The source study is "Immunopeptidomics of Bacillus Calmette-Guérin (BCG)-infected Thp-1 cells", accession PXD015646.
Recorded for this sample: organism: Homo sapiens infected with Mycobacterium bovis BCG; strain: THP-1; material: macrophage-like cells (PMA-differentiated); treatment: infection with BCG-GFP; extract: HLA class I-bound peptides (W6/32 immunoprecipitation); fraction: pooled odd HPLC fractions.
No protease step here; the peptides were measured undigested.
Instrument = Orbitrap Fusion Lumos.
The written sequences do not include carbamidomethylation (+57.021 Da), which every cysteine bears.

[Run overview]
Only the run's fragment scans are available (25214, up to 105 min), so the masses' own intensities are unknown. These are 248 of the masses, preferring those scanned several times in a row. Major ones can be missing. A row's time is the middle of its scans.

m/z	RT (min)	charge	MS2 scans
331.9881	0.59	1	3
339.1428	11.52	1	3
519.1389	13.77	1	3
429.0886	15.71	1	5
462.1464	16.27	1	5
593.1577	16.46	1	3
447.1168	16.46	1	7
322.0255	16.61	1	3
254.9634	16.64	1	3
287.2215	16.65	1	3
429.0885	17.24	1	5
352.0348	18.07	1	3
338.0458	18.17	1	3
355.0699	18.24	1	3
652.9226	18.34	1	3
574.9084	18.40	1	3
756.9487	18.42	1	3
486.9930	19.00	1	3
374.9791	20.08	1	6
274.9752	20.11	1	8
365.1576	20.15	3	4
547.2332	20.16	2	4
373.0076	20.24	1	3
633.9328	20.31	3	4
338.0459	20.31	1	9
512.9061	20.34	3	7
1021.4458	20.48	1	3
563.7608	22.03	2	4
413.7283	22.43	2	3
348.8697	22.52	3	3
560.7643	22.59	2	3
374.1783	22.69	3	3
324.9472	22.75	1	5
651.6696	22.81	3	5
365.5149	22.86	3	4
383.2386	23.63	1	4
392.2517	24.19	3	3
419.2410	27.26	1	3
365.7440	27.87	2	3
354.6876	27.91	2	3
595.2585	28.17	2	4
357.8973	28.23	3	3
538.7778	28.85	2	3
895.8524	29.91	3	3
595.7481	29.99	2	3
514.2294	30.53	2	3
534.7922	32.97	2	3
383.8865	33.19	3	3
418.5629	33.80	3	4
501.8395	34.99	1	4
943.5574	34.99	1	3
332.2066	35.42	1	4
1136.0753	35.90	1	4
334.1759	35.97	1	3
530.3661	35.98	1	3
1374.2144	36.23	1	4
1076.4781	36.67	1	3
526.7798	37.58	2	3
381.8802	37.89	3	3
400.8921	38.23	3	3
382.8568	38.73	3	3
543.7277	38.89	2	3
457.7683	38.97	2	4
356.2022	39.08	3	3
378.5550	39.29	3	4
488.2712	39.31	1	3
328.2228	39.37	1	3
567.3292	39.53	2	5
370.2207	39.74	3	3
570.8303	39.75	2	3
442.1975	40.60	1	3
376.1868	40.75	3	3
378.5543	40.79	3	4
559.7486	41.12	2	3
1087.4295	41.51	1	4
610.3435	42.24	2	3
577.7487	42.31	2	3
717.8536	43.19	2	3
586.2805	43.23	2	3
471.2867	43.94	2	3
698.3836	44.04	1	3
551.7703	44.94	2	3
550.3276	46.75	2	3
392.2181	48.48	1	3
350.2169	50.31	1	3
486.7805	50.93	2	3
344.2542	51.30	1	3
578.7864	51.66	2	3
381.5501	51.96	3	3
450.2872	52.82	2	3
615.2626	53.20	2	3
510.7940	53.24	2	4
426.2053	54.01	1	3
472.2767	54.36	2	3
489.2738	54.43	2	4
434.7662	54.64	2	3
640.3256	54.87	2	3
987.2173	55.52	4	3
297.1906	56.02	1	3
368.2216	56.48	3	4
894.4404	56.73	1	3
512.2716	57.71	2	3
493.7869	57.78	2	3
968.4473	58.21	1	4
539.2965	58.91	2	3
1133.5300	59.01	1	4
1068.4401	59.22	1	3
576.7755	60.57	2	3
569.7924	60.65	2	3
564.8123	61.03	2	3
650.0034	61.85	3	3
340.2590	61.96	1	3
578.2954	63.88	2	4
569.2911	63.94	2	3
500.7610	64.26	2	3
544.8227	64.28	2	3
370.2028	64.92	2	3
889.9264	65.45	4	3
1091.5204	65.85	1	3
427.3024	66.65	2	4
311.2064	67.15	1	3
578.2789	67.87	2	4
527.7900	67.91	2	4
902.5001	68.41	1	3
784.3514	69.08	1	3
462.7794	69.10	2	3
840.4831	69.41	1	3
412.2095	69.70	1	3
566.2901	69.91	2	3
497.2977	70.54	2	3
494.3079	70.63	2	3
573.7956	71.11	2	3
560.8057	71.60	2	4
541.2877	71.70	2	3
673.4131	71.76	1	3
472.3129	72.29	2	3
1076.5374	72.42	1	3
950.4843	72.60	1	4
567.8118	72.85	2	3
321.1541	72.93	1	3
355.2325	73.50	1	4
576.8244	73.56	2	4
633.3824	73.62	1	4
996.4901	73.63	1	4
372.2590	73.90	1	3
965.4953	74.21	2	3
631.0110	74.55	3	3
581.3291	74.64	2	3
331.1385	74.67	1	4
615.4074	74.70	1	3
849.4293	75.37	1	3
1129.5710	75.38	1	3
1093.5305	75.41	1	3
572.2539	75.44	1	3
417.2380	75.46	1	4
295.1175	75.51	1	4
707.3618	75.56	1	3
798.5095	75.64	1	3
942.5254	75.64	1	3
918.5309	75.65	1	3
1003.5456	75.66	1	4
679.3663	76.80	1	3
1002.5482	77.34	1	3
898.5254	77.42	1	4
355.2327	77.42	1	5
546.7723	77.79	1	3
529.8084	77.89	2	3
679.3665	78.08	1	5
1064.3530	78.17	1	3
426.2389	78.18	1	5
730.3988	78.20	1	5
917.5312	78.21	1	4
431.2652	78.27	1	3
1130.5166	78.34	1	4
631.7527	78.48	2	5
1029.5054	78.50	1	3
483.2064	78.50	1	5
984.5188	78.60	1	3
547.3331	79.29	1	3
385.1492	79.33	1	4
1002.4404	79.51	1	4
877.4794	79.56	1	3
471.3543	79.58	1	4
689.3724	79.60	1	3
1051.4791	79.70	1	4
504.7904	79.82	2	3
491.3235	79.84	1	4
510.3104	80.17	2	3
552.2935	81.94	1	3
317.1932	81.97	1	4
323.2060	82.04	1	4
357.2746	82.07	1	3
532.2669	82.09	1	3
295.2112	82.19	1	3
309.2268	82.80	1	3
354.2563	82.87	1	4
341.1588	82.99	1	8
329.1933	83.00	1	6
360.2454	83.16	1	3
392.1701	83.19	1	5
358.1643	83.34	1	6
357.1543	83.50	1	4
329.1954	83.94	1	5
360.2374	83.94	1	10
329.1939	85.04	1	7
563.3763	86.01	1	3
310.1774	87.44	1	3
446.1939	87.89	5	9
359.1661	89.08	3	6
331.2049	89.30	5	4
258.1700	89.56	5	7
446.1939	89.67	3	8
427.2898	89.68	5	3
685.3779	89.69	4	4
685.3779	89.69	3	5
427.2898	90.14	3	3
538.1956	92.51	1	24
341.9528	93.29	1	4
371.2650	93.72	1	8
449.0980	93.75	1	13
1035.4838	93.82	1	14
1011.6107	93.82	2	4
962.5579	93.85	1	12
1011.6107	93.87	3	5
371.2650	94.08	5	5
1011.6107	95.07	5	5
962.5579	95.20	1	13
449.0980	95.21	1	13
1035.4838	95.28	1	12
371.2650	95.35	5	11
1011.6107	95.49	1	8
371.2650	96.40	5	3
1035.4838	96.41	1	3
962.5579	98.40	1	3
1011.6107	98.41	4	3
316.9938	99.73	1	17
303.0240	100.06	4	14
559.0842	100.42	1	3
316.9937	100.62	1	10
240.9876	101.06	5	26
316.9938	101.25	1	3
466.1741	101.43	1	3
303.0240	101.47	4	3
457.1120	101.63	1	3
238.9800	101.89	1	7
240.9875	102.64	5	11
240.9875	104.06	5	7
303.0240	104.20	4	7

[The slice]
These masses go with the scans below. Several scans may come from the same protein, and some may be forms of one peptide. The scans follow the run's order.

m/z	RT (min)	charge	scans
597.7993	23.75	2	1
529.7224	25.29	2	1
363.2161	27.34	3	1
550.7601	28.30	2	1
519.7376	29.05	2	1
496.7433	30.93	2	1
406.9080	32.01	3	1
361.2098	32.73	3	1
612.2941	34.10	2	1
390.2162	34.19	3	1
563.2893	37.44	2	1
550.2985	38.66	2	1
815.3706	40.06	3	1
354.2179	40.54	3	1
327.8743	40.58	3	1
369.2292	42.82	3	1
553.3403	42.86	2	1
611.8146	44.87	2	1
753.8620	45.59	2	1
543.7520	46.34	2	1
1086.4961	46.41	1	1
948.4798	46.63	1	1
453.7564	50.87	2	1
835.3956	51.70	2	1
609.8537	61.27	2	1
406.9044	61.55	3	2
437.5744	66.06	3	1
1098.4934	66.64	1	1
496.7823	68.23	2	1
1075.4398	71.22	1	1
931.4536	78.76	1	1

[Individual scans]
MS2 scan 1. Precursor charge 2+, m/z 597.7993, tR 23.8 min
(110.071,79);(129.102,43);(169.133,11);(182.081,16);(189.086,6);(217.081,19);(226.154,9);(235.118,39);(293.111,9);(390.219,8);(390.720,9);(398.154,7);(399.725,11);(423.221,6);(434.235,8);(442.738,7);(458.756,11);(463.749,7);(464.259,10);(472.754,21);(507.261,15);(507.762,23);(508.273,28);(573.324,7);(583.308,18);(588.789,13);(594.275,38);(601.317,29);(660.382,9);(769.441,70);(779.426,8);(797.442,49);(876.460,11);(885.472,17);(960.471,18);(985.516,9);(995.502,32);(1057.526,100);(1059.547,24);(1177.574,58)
Matched peaks: 182.08 (y1); 398.15 (y3); 594.28 (y5); 960.47 (y8); 1057.53 (y9); 235.12 (b2); 464.26 (b4); 601.32 (b5); 797.44 (b7); 442.74 (b8++); 507.26 (b9++); 293.11 (y2-H2O); 583.31 (b5-H2O); 779.43 (b7-H2O); 390.22 (b7-H2O++); 995.50 (b9-H2O); 573.32 (a5); 769.44 (a7); 588.79 (precursor-H2O++); 189.09 (int SE-CO); 217.08 (int SE); 226.15 (int PK); 660.38 (int PKTHPV); 110.07 (immonium H)
Best candidate: HPKTHPVSEY
Assignment confidence: firm, 99%

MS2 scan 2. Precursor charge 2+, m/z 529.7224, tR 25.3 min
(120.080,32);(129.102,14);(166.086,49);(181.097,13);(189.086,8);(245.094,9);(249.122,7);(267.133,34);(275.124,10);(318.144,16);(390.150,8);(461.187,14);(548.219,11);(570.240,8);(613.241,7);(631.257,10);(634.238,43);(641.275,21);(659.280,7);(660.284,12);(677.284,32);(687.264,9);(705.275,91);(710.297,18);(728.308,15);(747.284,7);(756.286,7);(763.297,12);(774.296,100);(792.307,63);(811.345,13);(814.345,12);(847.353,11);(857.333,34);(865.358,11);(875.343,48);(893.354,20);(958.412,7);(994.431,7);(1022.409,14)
Matched peaks: 166.09 (y1); 267.13 (y2); 677.28 (y6); 814.35 (y7); 245.09 (b2); 634.24 (b5); 705.28 (b6); 792.31 (b7); 893.35 (b8); 249.12 (y2-H2O); 659.28 (y6-H2O); 181.10 (b2-CH4SO); 570.24 (b5-CH4SO); 641.28 (b6-CH4SO); 687.26 (b6-H2O); 728.31 (b7-CH4SO); 774.30 (b7-H2O); 875.34 (b8-H2O); 865.36 (a8); 189.09 (int ST); 275.12 (int HH); 390.15 (int HHD); 461.19 (int HHDA); 120.08 (immonium F)
Best candidate: M[Oxidation]PHHDASTF
Assignment confidence: firm, 98%

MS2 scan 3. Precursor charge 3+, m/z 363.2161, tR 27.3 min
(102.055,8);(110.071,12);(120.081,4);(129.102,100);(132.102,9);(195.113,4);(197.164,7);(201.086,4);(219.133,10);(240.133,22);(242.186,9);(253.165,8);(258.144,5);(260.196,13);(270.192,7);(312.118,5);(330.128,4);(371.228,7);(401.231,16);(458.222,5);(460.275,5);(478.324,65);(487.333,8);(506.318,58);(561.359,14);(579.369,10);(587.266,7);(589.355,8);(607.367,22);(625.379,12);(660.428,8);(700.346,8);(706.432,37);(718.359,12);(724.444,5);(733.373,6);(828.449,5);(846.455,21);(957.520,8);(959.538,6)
Matched peaks: 132.10 (y1); 260.20 (y2); 460.28 (y4); 718.36 (y6); 846.46 (y7); 959.54 (y8); 242.19 (b2); 828.45 (b7); 371.23 (y3-H2O); 700.35 (y6-H2O); 102.06 (immonium E)
Best candidate: KLKEEAEKL
Assignment confidence: firm, 99%

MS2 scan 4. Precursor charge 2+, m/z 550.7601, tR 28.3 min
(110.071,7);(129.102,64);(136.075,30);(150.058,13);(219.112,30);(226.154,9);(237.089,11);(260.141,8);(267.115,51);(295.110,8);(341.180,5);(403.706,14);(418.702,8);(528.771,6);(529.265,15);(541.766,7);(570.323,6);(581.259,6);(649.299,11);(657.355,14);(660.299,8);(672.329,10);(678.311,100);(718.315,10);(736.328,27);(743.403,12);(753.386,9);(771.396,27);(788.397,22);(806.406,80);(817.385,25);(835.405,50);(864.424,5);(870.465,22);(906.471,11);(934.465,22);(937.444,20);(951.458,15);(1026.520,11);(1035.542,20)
Matched peaks: 150.06 (y1); 237.09 (y2); 581.26 (y5); 678.31 (y6); 806.41 (y7); 403.71 (y7++); 937.44 (y8); 295.11 (b2); 864.42 (b7); 951.46 (b8); 660.30 (y6-H2O); 788.40 (y7-H2O); 267.12 (a2); 226.15 (int KP); 260.14 (int MK); 341.18 (int PKD); 136.08 (immonium Y)
Best candidate: YMKPKDTSM
Assignment confidence: firm, 99%

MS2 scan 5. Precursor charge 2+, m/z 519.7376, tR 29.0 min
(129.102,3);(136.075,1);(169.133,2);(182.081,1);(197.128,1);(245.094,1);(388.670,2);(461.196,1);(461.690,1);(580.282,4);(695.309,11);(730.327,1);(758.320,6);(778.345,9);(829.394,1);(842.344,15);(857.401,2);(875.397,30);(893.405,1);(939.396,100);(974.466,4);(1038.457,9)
Matched peaks: 182.08 (y1); 580.28 (y5); 695.31 (y6); 842.34 (y7); 939.40 (y8); 197.13 (b2); 778.35 (y7-CH4SO); 875.40 (y8-CH4SO); 461.20 (y8-H2O++); 461.69 (y8-NH3++); 169.13 (a2); 245.09 (int PM[Oxidation]); 136.08 (immonium Y)
Best candidate: VPM[Oxidation]DGRNAY
Assignment confidence: firm, 99%

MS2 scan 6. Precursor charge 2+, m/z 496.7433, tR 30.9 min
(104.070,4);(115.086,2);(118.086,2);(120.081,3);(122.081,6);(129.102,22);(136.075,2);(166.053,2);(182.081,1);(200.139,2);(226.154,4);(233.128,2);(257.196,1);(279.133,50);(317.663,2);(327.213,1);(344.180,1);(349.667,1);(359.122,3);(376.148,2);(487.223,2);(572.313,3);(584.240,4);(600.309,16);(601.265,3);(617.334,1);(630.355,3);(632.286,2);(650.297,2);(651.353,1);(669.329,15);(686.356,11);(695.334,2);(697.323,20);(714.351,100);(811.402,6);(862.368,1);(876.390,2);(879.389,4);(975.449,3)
Matched peaks: 182.08 (y1); 279.13 (y2); 879.39 (y8); 327.21 (b3); 600.31 (b6); 714.35 (b7); 811.40 (b8); 376.15 (y3-NH3); 862.37 (y8-NH3); 697.32 (b7-NH3); 572.31 (a6); 686.36 (a7); 136.08 (immonium Y)
Best candidate: IGRSGENPY
Assignment confidence: firm, 99%

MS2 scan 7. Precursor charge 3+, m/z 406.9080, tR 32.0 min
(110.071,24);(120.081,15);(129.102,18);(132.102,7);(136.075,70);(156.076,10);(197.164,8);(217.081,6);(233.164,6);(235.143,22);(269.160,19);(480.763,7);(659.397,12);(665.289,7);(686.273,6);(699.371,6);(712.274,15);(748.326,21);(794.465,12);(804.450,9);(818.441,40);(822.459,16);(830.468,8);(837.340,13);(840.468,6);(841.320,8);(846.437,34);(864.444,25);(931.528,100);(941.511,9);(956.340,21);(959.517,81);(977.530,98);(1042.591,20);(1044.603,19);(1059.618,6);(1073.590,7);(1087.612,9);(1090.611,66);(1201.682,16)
Matched peaks: 132.10 (y1); 269.16 (y2); 830.47 (y6); 977.53 (y7); 1090.61 (y8); 659.40 (b5); 1087.61 (b8); 1073.59 (y8-NH3); 1059.62 (a8); 110.07 (immonium H); 120.08 (immonium F); 136.08 (immonium Y)
Best candidate: KLFNRKYHL
Assignment confidence: firm, 99%

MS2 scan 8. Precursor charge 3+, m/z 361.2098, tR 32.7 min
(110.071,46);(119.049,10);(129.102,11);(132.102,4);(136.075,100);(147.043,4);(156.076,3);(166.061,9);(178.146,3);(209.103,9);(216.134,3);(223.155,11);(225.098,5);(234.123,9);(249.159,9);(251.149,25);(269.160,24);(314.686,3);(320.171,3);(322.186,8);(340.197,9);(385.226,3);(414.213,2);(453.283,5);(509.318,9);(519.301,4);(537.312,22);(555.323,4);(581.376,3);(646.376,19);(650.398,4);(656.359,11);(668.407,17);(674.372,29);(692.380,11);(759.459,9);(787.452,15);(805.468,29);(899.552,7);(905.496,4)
Matched peaks: 132.10 (y1); 269.16 (y2); 340.20 (y3); 453.28 (y4); 581.38 (y5); 668.41 (y6); 805.47 (y7); 414.21 (b3); 251.15 (y2-H2O); 322.19 (y3-H2O); 650.40 (y6-H2O); 787.45 (y7-H2O); 249.16 (a2); 209.10 (int AH); 216.13 (int SK); 225.10 (int HS); 110.07 (immonium H); 136.08 (immonium Y)
Best candidate: YLHSKLAHI
Assignment confidence: firm, 99%

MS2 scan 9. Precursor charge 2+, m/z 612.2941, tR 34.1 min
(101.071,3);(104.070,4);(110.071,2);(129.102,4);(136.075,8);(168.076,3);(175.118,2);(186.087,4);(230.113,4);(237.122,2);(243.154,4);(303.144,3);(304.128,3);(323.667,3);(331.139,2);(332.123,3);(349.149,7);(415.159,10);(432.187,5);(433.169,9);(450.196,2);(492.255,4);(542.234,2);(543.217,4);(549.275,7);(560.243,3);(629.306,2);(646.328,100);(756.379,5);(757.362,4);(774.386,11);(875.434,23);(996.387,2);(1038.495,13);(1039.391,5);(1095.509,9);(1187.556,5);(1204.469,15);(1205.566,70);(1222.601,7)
Matched peaks: 175.12 (y1); 492.26 (y4); 549.28 (y5); 646.33 (y6); 323.67 (y6++); 774.39 (y7); 875.43 (y8); 1038.50 (y9); 1095.51 (y10); 186.09 (b2); 349.15 (b3); 450.20 (b4); 629.31 (y6-NH3); 757.36 (y7-NH3); 168.08 (b2-H2O); 331.14 (b3-H2O); 332.12 (b3-NH3); 432.19 (b4-H2O); 433.17 (b4-NH3); 560.24 (b5-H2O); 101.07 (a1); 230.11 (int TQ); 136.08 (immonium Y)
Best candidate: QGYTQPGPGYR
Assignment confidence: firm, 99%

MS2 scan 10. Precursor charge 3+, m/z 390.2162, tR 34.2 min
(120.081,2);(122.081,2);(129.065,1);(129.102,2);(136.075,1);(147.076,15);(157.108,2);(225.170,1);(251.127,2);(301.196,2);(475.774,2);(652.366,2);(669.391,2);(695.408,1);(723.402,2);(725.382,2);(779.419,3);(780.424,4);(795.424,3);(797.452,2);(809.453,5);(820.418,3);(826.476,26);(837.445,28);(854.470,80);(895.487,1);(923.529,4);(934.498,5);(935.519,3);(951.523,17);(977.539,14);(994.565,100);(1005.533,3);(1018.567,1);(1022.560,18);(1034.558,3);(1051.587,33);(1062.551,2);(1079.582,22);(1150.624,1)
Matched peaks: 147.08 (y2); 669.39 (b5); 797.45 (b7); 854.47 (b8); 951.52 (b9); 1022.56 (b10); 1079.58 (b11); 129.07 (y2-H2O); 652.37 (b5-NH3); 723.40 (b6-NH3); 780.42 (b7-NH3); 837.45 (b8-NH3); 934.50 (b9-NH3); 1005.53 (b10-NH3); 1062.55 (b11-NH3); 826.48 (a8); 923.53 (a9); 994.57 (a10); 1051.59 (a11)
Best candidate: RLWGRAGGPAGA
Assignment confidence: firm, 99%

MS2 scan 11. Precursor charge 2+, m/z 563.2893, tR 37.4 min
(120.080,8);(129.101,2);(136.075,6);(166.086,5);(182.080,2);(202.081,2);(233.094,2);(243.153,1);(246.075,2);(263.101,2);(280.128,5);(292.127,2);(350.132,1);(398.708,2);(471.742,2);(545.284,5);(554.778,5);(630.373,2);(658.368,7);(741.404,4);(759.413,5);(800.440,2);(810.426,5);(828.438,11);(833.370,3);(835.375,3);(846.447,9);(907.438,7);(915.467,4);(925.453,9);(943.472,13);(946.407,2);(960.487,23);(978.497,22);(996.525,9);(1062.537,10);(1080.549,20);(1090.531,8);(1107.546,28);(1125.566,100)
Matched peaks: 166.09 (y1); 280.13 (y2); 996.53 (y8); 545.28 (b4); 658.37 (b5); 759.41 (b6); 846.45 (b7); 960.49 (b8); 263.10 (y2-NH3); 350.13 (y3-NH3); 741.40 (b6-H2O); 828.44 (b7-H2O); 471.74 (b8-H2O++); 233.09 (a2); 630.37 (a5); 554.78 (precursor-NH3++); 1125.57 (precursor); 120.08 (immonium F)
Best candidate: EMRKLTSNF
Assignment confidence: firm, 99%

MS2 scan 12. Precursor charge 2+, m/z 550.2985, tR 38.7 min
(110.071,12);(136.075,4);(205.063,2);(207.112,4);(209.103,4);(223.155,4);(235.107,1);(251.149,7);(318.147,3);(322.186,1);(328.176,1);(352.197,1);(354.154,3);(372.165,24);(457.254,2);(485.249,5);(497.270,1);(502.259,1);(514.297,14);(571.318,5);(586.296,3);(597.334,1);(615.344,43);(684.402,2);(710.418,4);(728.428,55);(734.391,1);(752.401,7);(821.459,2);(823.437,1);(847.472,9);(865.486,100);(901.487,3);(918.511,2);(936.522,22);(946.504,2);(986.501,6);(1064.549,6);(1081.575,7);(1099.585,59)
Matched peaks: 514.30 (y4); 615.34 (y5); 728.43 (y6); 865.49 (y7); 936.52 (y8); 235.11 (b2); 372.17 (b3); 485.25 (b4); 586.30 (b5); 497.27 (y4-NH3); 597.33 (y5-H2O); 710.42 (y6-H2O); 847.47 (y7-H2O); 918.51 (y8-H2O); 354.15 (b3-H2O); 207.11 (a2); 457.25 (a4); 1099.59 (precursor); 209.10 (int AH); 223.16 (int HL-CO); 251.15 (int HL); 322.19 (int AHL); 352.20 (int HLT); 110.07 (immonium H); 136.08 (immonium Y)
Best candidate: YAHLTPREL
Assignment confidence: firm, 99%

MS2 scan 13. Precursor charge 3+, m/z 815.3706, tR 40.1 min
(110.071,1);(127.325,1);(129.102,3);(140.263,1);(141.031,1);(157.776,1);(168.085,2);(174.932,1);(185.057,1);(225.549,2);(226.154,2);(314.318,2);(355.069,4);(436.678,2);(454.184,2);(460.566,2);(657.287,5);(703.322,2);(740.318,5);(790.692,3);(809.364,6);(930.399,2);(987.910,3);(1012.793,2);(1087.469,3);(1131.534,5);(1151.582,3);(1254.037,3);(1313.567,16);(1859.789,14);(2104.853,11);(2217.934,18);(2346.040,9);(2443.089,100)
Matched peaks: 1087.47 (y9); 1313.57 (y11); 657.29 (y11++); 1859.79 (y16); 930.40 (y16++); 987.91 (y17++); 740.32 (y19+++); 226.15 (b2); 1131.53 (b10); 809.36 (precursor-H2O+++); 110.07 (immonium H)
Best candidate: PKLMDHGQSHPEDIDMYSTRS
Assignment confidence: good, 90%

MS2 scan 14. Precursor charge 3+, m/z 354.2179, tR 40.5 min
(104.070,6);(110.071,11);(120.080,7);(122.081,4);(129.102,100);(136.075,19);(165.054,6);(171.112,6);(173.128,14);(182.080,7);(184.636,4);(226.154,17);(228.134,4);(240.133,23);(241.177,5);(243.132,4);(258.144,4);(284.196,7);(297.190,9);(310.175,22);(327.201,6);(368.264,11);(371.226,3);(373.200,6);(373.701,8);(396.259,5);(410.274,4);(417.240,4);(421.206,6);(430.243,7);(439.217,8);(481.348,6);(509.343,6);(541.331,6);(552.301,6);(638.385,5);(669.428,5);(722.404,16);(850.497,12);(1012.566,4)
Matched peaks: 182.08 (y1); 310.18 (y2); 439.22 (y3); 552.30 (y4); 722.40 (y6); 850.50 (y7); 410.27 (b4); 509.34 (b5); 421.21 (y3-H2O); 417.24 (y7-NH3++); 481.35 (a5); 284.20 (int AVL); 297.19 (int PKA); 371.23 (int LEK); 396.26 (int PKAV); 638.39 (int PKAVLE); 136.08 (immonium Y)
Best candidate: LPKAVLEKY
Assignment confidence: firm, 99%

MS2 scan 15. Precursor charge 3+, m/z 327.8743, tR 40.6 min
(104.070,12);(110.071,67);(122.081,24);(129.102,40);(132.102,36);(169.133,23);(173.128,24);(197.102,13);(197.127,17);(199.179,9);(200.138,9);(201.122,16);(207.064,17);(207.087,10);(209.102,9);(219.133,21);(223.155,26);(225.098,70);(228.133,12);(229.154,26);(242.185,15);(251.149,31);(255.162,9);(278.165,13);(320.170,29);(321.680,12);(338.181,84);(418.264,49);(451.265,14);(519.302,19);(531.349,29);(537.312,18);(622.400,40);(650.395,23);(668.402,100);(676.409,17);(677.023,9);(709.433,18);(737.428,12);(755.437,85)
Matched peaks: 132.10 (y1); 219.13 (y2); 418.26 (y4); 531.35 (y5); 668.40 (y6); 755.44 (y7); 451.27 (b4); 201.12 (y2-H2O); 650.40 (y6-H2O); 737.43 (y7-H2O); 199.18 (a2); 197.10 (int SH-CO); 200.14 (int KA); 207.09 (int SH-H2O); 223.16 (int HI-CO); 225.10 (int SH); 242.19 (int IK); 251.15 (int HI); 320.17 (int LSH-H2O); 338.18 (int LSH); 110.07 (immonium H)
Best candidate: ILSHIKASL
Assignment confidence: good, 90%
Could also be: HLSLLKSAL - speculative, 10%
The fragments do not clearly separate these candidates.

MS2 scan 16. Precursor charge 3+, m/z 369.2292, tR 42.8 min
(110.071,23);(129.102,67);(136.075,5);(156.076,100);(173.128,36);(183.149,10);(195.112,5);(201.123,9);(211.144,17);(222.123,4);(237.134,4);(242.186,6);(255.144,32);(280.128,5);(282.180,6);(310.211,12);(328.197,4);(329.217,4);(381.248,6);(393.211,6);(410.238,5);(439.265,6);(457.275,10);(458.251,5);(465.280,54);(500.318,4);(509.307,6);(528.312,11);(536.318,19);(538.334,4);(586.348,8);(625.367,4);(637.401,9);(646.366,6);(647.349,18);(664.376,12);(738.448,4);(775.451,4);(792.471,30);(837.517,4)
Matched peaks: 156.08 (y1); 255.14 (y2); 465.28 (y4); 536.32 (y5); 664.38 (y6); 792.47 (y7); 201.12 (b2); 738.45 (b7); 237.13 (y2-H2O); 647.35 (y6-NH3); 775.45 (y7-NH3); 173.13 (a2); 183.15 (int PL-CO); 211.14 (int PL); 242.19 (int LK); 282.18 (int APL); 310.21 (int PLV); 328.20 (int KQA); 329.22 (int SLK); 381.25 (int APLV); 410.24 (int QAPL); 457.28 (int SLKQ); 110.07 (immonium H)
Best candidate: ISLKQAPLVH
Assignment confidence: firm, 99%

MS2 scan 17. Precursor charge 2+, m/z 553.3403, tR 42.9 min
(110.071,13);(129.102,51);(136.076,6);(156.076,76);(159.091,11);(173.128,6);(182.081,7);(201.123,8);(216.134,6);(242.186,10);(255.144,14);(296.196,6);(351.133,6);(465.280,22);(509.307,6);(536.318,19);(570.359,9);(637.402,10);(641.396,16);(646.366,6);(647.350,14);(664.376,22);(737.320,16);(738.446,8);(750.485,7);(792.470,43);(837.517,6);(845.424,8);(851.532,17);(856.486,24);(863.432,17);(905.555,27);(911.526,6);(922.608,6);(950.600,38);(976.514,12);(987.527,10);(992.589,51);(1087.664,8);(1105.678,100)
The same neutral mass as scan 16, in a different charge state and at about the same time. The peaks in common include that scan's b2, b7, y1, y2, y4, y5, y6 and y7.
Matched peaks: 156.08 (y1); 255.14 (y2); 465.28 (y4); 536.32 (y5); 664.38 (y6); 792.47 (y7); 905.56 (y8); 992.59 (y9); 201.12 (b2); 570.36 (b5); 641.40 (b6); 738.45 (b7); 851.53 (b8); 950.60 (b9); 647.35 (y6-NH3); 296.20 (b3-H2O); 173.13 (a2); 922.61 (a9); 242.19 (int LK); 110.07 (immonium H)
Best candidate: ISLKQAPLVH
Assignment confidence: firm, 99%

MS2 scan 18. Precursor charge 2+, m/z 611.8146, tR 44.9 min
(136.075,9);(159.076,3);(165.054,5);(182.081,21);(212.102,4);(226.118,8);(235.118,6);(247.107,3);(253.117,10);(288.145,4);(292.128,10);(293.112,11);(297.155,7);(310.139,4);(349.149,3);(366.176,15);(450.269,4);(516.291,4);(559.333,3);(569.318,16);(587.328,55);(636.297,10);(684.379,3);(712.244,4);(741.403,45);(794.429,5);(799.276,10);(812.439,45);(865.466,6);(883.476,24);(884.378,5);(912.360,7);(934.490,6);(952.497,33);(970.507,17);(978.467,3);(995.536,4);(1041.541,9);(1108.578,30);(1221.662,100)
Matched peaks: 182.08 (y1); 253.12 (y2); 636.30 (y7); 235.12 (b2); 516.29 (b5); 587.33 (b6); 684.38 (b7); 741.40 (b8); 812.44 (b9); 883.48 (b10); 970.51 (b11); 1041.54 (b12); 288.15 (b3-H2O); 569.32 (b6-H2O); 794.43 (b9-H2O); 865.47 (b10-H2O); 952.50 (b11-H2O); 559.33 (a6); 159.08 (int AS); 226.12 (int APG); 297.16 (int APGA); 450.27 (int PAPLA); 136.08 (immonium Y)
Best candidate: HPAPLAPGAASAY
Assignment confidence: firm, 99%

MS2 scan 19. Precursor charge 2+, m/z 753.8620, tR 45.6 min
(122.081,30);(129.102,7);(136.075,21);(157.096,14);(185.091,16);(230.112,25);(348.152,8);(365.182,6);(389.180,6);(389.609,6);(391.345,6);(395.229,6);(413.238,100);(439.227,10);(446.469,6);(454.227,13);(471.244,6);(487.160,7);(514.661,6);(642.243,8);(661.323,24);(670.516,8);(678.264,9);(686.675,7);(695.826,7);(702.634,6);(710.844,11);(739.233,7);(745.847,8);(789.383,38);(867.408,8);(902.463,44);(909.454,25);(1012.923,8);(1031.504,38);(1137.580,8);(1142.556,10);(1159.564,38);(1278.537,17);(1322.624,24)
Matched peaks: 661.32 (y6); 789.38 (y7); 902.46 (y8); 1031.50 (y9); 1159.56 (y10); 1322.62 (y11); 185.09 (b2); 348.15 (b3); 157.10 (a2); 389.18 (int PYQ); 136.08 (immonium Y)
Best candidate: SPYQELQGQRSDV
Assignment confidence: firm, 99%

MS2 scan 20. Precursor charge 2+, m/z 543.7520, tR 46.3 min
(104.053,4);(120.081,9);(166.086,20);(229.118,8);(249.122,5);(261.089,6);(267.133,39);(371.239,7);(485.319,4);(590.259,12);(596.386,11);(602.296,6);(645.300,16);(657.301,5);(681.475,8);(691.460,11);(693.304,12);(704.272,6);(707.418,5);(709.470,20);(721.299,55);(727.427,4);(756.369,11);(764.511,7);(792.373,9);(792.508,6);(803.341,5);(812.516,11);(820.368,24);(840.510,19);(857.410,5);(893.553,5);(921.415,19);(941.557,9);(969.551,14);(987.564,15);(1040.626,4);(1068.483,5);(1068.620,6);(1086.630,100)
Matched peaks: 166.09 (y1); 267.13 (y2); 590.26 (b5); 721.30 (b6); 820.37 (b7); 921.42 (b8); 249.12 (y2-H2O); 657.30 (b6-CH4SO); 704.27 (b6-NH3); 756.37 (b7-CH4SO); 803.34 (b7-NH3); 693.30 (a6); 792.37 (a7); 104.05 (immonium M); 120.08 (immonium F)
Best candidate: M[Oxidation]AKENMVTF
Assignment confidence: fair, 80%
Could also be: MAKENM[Oxidation]VTF - speculative, 15%
The fragments leave the site open.

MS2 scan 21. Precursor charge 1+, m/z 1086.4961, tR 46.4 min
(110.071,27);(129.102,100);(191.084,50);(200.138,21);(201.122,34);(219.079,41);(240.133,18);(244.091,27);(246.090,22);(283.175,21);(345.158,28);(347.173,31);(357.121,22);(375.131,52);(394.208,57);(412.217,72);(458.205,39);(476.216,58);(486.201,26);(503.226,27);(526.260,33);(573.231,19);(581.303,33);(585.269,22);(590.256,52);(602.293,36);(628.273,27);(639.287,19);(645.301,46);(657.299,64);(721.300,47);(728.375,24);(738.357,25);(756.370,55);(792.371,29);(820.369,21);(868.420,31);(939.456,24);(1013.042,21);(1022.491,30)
Matched peaks: 868.42 (y7); 939.46 (y8); 219.08 (b2); 347.17 (b3); 476.22 (b4); 590.26 (b5); 721.30 (b6); 820.37 (b7); 283.18 (b3-CH4SO); 412.22 (b4-CH4SO); 458.21 (b4-H2O); 526.26 (b5-CH4SO); 573.23 (b5-NH3); 657.30 (b6-CH4SO); 756.37 (b7-CH4SO); 191.08 (a2); 792.37 (a7); 1022.49 (precursor-CH4SO); 345.16 (int NMV); 357.12 (int ENM-H2O); 375.13 (int ENM); 503.23 (int KENM)
Best candidate: M[Oxidation]AKENMVTF
Assignment confidence: firm, 99%

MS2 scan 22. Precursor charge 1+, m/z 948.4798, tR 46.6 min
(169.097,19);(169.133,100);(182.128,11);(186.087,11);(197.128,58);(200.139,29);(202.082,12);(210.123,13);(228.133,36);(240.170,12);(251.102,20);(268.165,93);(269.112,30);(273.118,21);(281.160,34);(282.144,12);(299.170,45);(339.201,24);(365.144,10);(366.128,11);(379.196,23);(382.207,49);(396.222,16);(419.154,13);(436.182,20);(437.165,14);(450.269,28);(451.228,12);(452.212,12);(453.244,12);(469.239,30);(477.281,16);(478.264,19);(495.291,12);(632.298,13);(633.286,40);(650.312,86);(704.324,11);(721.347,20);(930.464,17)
Matched peaks: 269.11 (y2); 650.31 (y6); 721.35 (y7); 228.13 (b2); 299.17 (b3); 396.22 (b4); 495.29 (b5); 251.10 (y2-H2O); 365.14 (y3-H2O); 436.18 (y4-H2O); 437.17 (y4-NH3); 632.30 (y6-H2O); 633.29 (y6-NH3); 704.32 (y7-NH3); 379.20 (b4-NH3); 477.28 (b5-H2O); 478.26 (b5-NH3); 200.14 (a2); 930.46 (precursor-H2O); 169.10 (int AP); 169.13 (int PV-CO); 186.09 (int AN); 197.13 (int PV); 202.08 (int NS); 268.17 (int VAP); 273.12 (int ANS); 339.20 (int APVA); 382.21 (int PVAN); 469.24 (int PVANS)
Best candidate: QVAPVANSY
Assignment confidence: firm, 99%

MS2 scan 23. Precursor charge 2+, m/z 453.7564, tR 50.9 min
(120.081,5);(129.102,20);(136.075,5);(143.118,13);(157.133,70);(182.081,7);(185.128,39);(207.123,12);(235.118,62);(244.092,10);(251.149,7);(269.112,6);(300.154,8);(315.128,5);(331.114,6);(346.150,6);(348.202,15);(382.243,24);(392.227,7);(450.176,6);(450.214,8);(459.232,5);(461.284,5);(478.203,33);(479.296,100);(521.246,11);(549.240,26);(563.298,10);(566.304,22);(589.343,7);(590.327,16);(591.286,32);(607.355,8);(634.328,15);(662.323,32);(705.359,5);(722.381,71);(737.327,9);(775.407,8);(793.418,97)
Matched peaks: 382.24 (y3); 479.30 (y4); 607.36 (y5); 722.38 (y6); 793.42 (y7); 185.13 (b2); 300.15 (b3); 662.32 (b6); 775.41 (b7); 461.28 (y4-H2O); 590.33 (y5-NH3); 705.36 (y6-NH3); 157.13 (a2); 634.33 (a6); 207.12 (int PH-CO); 235.12 (int PH); 244.09 (int DQ); 251.15 (int HL); 315.13 (int ADQ); 348.20 (int PHL); 478.20 (int DQPH)
Best candidate: LADQPHLL
Assignment confidence: firm, 99%

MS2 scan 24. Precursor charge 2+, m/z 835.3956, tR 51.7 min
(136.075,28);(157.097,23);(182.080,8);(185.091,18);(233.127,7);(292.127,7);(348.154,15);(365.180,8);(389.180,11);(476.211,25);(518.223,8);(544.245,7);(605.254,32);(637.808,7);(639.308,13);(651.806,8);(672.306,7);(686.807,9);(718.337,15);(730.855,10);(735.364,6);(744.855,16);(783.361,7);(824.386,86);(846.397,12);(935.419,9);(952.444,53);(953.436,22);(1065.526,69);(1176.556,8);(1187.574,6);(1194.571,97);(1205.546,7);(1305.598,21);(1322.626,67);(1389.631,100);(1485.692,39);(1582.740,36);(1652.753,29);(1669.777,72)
Relative to scan 19, the neutral mass is about 163.07 Da heavier. Shared peaks include scan 19's b2 and b3. Shifted by that mass: that scan's y6 to 824.39 (y7 here), y7 to 952.44 (y8 here), y8 to 1065.53 (y9 here), y9 to 1194.57 (y10 here), y10 to 1322.63 (y11 here).
Matched peaks: 182.08 (y1); 639.31 (y5); 824.39 (y7); 952.44 (y8); 1065.53 (y9); 1194.57 (y10); 1322.63 (y11); 1485.69 (y12); 1582.74 (y13); 185.09 (b2); 348.15 (b3); 476.21 (b4); 605.25 (b5); 718.34 (b6); 846.40 (b7); 1187.57 (b10); 637.81 (b11++); 1389.63 (b12); 744.86 (b13++); 935.42 (y8-NH3); 1176.56 (y10-H2O); 1305.60 (y11-NH3); 783.36 (y13-NH3++); 686.81 (b12-NH3++); 157.10 (a2); 1669.78 (precursor); 292.13 (int YQ); 389.18 (int PYQ); 518.22 (int PYQE); 136.08 (immonium Y)
Best candidate: SPYQELQGQRSDVY
Assignment confidence: firm, 99%

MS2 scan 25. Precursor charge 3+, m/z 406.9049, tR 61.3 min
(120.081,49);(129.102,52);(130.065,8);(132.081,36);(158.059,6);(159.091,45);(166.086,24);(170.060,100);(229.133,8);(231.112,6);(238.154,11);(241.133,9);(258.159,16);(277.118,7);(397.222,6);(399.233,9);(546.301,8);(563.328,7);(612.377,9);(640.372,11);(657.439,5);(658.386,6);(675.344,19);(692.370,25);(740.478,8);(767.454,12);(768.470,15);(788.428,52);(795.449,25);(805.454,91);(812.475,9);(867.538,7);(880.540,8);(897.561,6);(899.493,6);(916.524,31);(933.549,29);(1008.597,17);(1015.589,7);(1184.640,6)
Matched peaks: 166.09 (y1); 563.33 (y4); 692.37 (y5); 805.45 (y6); 933.55 (y7); 812.48 (b6); 277.12 (y2-NH3); 546.30 (y4-NH3); 675.34 (y5-NH3); 788.43 (y6-NH3); 916.52 (y7-NH3); 1015.59 (y8-NH3); 397.22 (b3-NH3); 795.45 (b6-NH3); 258.16 (a2); 399.23 (int LER); 120.08 (immonium F); 159.09 (immonium W)
Best candidate: WVKLERIQF
Assignment confidence: firm, 99%

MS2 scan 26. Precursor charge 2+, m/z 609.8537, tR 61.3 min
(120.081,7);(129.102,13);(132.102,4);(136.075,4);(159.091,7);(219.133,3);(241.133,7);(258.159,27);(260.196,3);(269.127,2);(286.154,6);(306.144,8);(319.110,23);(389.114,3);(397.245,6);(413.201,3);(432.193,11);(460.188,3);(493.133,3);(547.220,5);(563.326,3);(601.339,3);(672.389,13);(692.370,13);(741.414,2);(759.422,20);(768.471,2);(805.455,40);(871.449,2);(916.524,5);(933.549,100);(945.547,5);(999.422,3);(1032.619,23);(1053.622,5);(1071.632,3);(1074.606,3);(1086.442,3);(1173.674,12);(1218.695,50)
The same neutral mass as scan 25, at another charge and at about the same time. Recurring here: that scan's y4, y5, y6 and y7.
Matched peaks: 563.33 (y4); 692.37 (y5); 805.46 (y6); 933.55 (y7); 1032.62 (y8); 286.15 (b2); 1053.62 (b8); 916.52 (y7-NH3); 258.16 (a2); 601.34 (precursor-NH3++); 1218.70 (precursor); 120.08 (immonium F); 159.09 (immonium W)
Best candidate: WVKLERIQF
Assignment confidence: firm, 99%

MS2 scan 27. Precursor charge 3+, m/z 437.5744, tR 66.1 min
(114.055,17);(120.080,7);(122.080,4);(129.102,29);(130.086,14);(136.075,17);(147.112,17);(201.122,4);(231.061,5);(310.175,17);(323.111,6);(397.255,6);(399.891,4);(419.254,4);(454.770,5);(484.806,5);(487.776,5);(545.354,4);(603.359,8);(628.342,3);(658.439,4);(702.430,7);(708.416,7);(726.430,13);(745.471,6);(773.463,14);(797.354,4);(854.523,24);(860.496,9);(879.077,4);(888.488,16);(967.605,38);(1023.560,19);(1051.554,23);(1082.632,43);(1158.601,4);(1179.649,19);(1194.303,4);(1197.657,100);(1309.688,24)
Matched peaks: 147.11 (y1); 310.18 (y2); 726.43 (y5); 854.52 (y6); 967.61 (y7); 1082.63 (y8); 1197.66 (y9); 399.89 (y9+++); 114.06 (b1); 129.10 (y1-H2O); 130.09 (y1-NH3); 419.25 (y6-NH3++); 1179.65 (y9-H2O); 231.06 (int DD); 545.35 (int LKRF); 120.08 (immonium F); 136.08 (immonium Y)
Best candidate: [Acetyl]-ADDLKRFLYK
Assignment confidence: firm, 99%

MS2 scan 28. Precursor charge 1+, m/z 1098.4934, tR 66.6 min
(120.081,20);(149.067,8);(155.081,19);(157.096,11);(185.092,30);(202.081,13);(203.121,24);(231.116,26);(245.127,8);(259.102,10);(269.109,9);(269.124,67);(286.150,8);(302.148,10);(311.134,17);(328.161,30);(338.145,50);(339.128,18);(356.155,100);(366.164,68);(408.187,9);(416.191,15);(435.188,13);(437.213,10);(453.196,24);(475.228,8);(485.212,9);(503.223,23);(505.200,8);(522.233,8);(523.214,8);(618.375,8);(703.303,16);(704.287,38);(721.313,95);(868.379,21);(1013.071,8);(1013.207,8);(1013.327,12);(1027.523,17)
Matched peaks: 269.11 (y2); 366.16 (y3); 453.20 (y4); 721.31 (y7); 868.38 (y8); 231.12 (b2); 475.23 (b4); 435.19 (y4-H2O); 703.30 (y7-H2O); 704.29 (y7-NH3); 203.12 (a2); 259.10 (int GNS); 269.12 (int PGN); 302.15 (int FPG); 356.16 (int PGNS); 416.19 (int FPGN); 120.08 (immonium F)
Best candidate: VMFPGNSPSY
Assignment confidence: firm, 99%

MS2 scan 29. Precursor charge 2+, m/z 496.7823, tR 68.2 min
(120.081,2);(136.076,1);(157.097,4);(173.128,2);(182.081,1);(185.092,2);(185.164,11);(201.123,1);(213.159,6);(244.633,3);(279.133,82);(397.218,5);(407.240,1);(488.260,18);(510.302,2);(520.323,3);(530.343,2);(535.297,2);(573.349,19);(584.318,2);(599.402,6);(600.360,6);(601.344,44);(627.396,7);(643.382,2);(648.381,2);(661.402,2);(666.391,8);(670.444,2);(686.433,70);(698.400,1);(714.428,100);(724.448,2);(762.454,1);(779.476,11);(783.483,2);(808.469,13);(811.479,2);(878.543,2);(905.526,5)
Matched peaks: 182.08 (y1); 279.13 (y2); 661.40 (y5); 808.47 (y6); 905.53 (y7); 185.09 (b2); 488.26 (b4); 244.63 (b4++); 601.34 (b5); 714.43 (b6); 811.48 (b7); 584.32 (b5-NH3); 157.10 (a2); 573.35 (a5); 686.43 (a6); 783.48 (a7); 530.34 (int FRII); 627.40 (int PFRII); 724.45 (int PFRIIP); 120.08 (immonium F); 136.08 (immonium Y)
Best candidate: SPFRIIPY
Assignment confidence: firm, 99%

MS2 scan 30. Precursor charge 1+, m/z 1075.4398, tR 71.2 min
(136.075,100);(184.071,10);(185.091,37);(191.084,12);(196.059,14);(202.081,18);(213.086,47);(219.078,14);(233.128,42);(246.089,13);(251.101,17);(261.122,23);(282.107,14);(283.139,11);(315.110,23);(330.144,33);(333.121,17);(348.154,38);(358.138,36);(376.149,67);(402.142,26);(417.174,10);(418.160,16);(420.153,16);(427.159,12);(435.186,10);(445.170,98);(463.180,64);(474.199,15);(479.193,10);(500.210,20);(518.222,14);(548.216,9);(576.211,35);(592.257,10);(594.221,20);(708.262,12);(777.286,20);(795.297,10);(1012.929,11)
Matched peaks: 213.09 (b2); 376.15 (b3); 463.18 (b4); 594.22 (b5); 708.26 (b6); 795.30 (b7); 445.17 (b4-H2O); 576.21 (b5-H2O); 777.29 (b7-H2O); 185.09 (a2); 348.15 (a3); 435.19 (a4); 184.07 (int NS-H2O); 191.08 (int SM-CO); 202.08 (int NS); 219.08 (int SM); 233.13 (int PY-CO); 246.09 (int MN); 251.10 (int YS); 261.12 (int PY); 315.11 (int SMN-H2O); 333.12 (int SMN); 420.15 (int SMNS); 479.19 (int PYSM); 136.08 (immonium Y)
Best candidate: DPYSMNSVY
Assignment confidence: firm, 99%

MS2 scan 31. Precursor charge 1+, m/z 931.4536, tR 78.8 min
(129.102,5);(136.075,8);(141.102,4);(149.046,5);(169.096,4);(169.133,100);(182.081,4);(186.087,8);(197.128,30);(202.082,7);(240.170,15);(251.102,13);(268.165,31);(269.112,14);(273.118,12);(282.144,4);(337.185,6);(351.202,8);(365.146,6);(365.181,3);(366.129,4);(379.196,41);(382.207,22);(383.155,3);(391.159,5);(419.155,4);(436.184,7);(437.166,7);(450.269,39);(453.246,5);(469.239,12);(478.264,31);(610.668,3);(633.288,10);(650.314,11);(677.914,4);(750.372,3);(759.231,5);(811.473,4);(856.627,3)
Against scan 22, the neutral mass is about 17.03 Da lighter. Recurring here: that scan's y2 and y6. Shifted by that mass: scan 22's b3 to 282.14, b4 to 379.20, b5 to 478.26.
Matched peaks: 182.08 (y1); 269.11 (y2); 383.16 (y3); 650.31 (y6); 282.14 (b3); 379.20 (b4); 478.26 (b5); 750.37 (b8); 251.10 (y2-H2O); 365.15 (y3-H2O); 436.18 (y4-H2O); 437.17 (y4-NH3); 633.29 (y6-NH3); 351.20 (a4); 450.27 (a5); 268.17 (int VAP); 273.12 (int ANS); 382.21 (int PVAN); 469.24 (int PVANS); 136.08 (immonium Y)
Best candidate: [Gln->pyro-Glu]-QVAPVANSY
Assignment confidence: firm, 99%

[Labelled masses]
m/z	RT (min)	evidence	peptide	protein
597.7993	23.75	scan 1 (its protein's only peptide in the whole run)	HPKTHPVSEY	MICAL3 (rests on one peptide)
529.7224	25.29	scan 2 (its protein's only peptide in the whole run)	M[Oxidation]PHHDASTF	PLOD1 (rests on one peptide)
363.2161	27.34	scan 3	KLKEEAEKL	TOP1MT
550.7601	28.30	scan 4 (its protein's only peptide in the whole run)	YMKPKDTSM	RNF113A (rests on one peptide)
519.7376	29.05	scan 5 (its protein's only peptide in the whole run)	VPM[Oxidation]DGRNAY	SRD5A3 (rests on one peptide)
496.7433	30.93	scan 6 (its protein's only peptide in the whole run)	IGRSGENPY	AMACR (rests on one peptide)
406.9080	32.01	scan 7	KLFNRKYHL	ZNF417 (or a close relative)
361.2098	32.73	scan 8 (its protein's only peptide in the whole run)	YLHSKLAHI	ELL (rests on one peptide)
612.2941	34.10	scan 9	QGYTQPGPGYR	TFG
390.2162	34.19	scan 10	RLWGRAGGPAGA	PLPPR3
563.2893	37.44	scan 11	EMRKLTSNF	ITGB5
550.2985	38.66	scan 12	YAHLTPREL	XIAP
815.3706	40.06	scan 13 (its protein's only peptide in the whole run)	PKLMDHGQSHPEDIDMYSTRS	APOOL (rests on one peptide)
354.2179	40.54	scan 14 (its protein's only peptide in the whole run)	LPKAVLEKY	POLQ (rests on one peptide)
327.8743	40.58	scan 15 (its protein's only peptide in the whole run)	ILSHIKASL	VPS51 (rests on one peptide)
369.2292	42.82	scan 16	ISLKQAPLVH	CLTA
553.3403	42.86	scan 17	ISLKQAPLVH	CLTA
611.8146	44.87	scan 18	HPAPLAPGAASAY	HOXA13
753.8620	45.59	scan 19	SPYQELQGQRSDV	TYROBP
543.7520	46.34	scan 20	M[Oxidation]AKENMVTF (site uncertain)	PLPPR3
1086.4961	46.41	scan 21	M[Oxidation]AKENMVTF	PLPPR3
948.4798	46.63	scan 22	QVAPVANSY	ETS2
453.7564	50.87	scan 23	LADQPHLL	UBR5
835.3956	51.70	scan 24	SPYQELQGQRSDVY	TYROBP
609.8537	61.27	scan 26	WVKLERIQF	DYNC1H1
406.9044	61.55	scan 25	WVKLERIQF	DYNC1H1
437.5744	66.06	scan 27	[Acetyl]-ADDLKRFLYK	LAMTOR3
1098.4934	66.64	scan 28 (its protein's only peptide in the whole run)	VMFPGNSPSY	PPP4R2 (rests on one peptide)
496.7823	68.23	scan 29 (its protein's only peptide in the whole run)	SPFRIIPY	PER3 (rests on one peptide)
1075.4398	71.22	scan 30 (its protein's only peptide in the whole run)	DPYSMNSVY	TET3 (rests on one peptide)
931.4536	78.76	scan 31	[Gln->pyro-Glu]-QVAPVANSY	ETS2

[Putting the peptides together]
- Scans 10, 20 and 21: 2 peptides of Phospholipid phosphatase-related protein type 3 (PLPPR3, Q6T4P5, Homo sapiens). These scans cover residues 101-112 and 365-373 of its 718 residues.
- Scans 19 and 24: 2 peptides of TYRO protein tyrosine kinase-binding protein (TYROBP, O43914, Homo sapiens). These scans cover residues 89-102 of its 113 residues.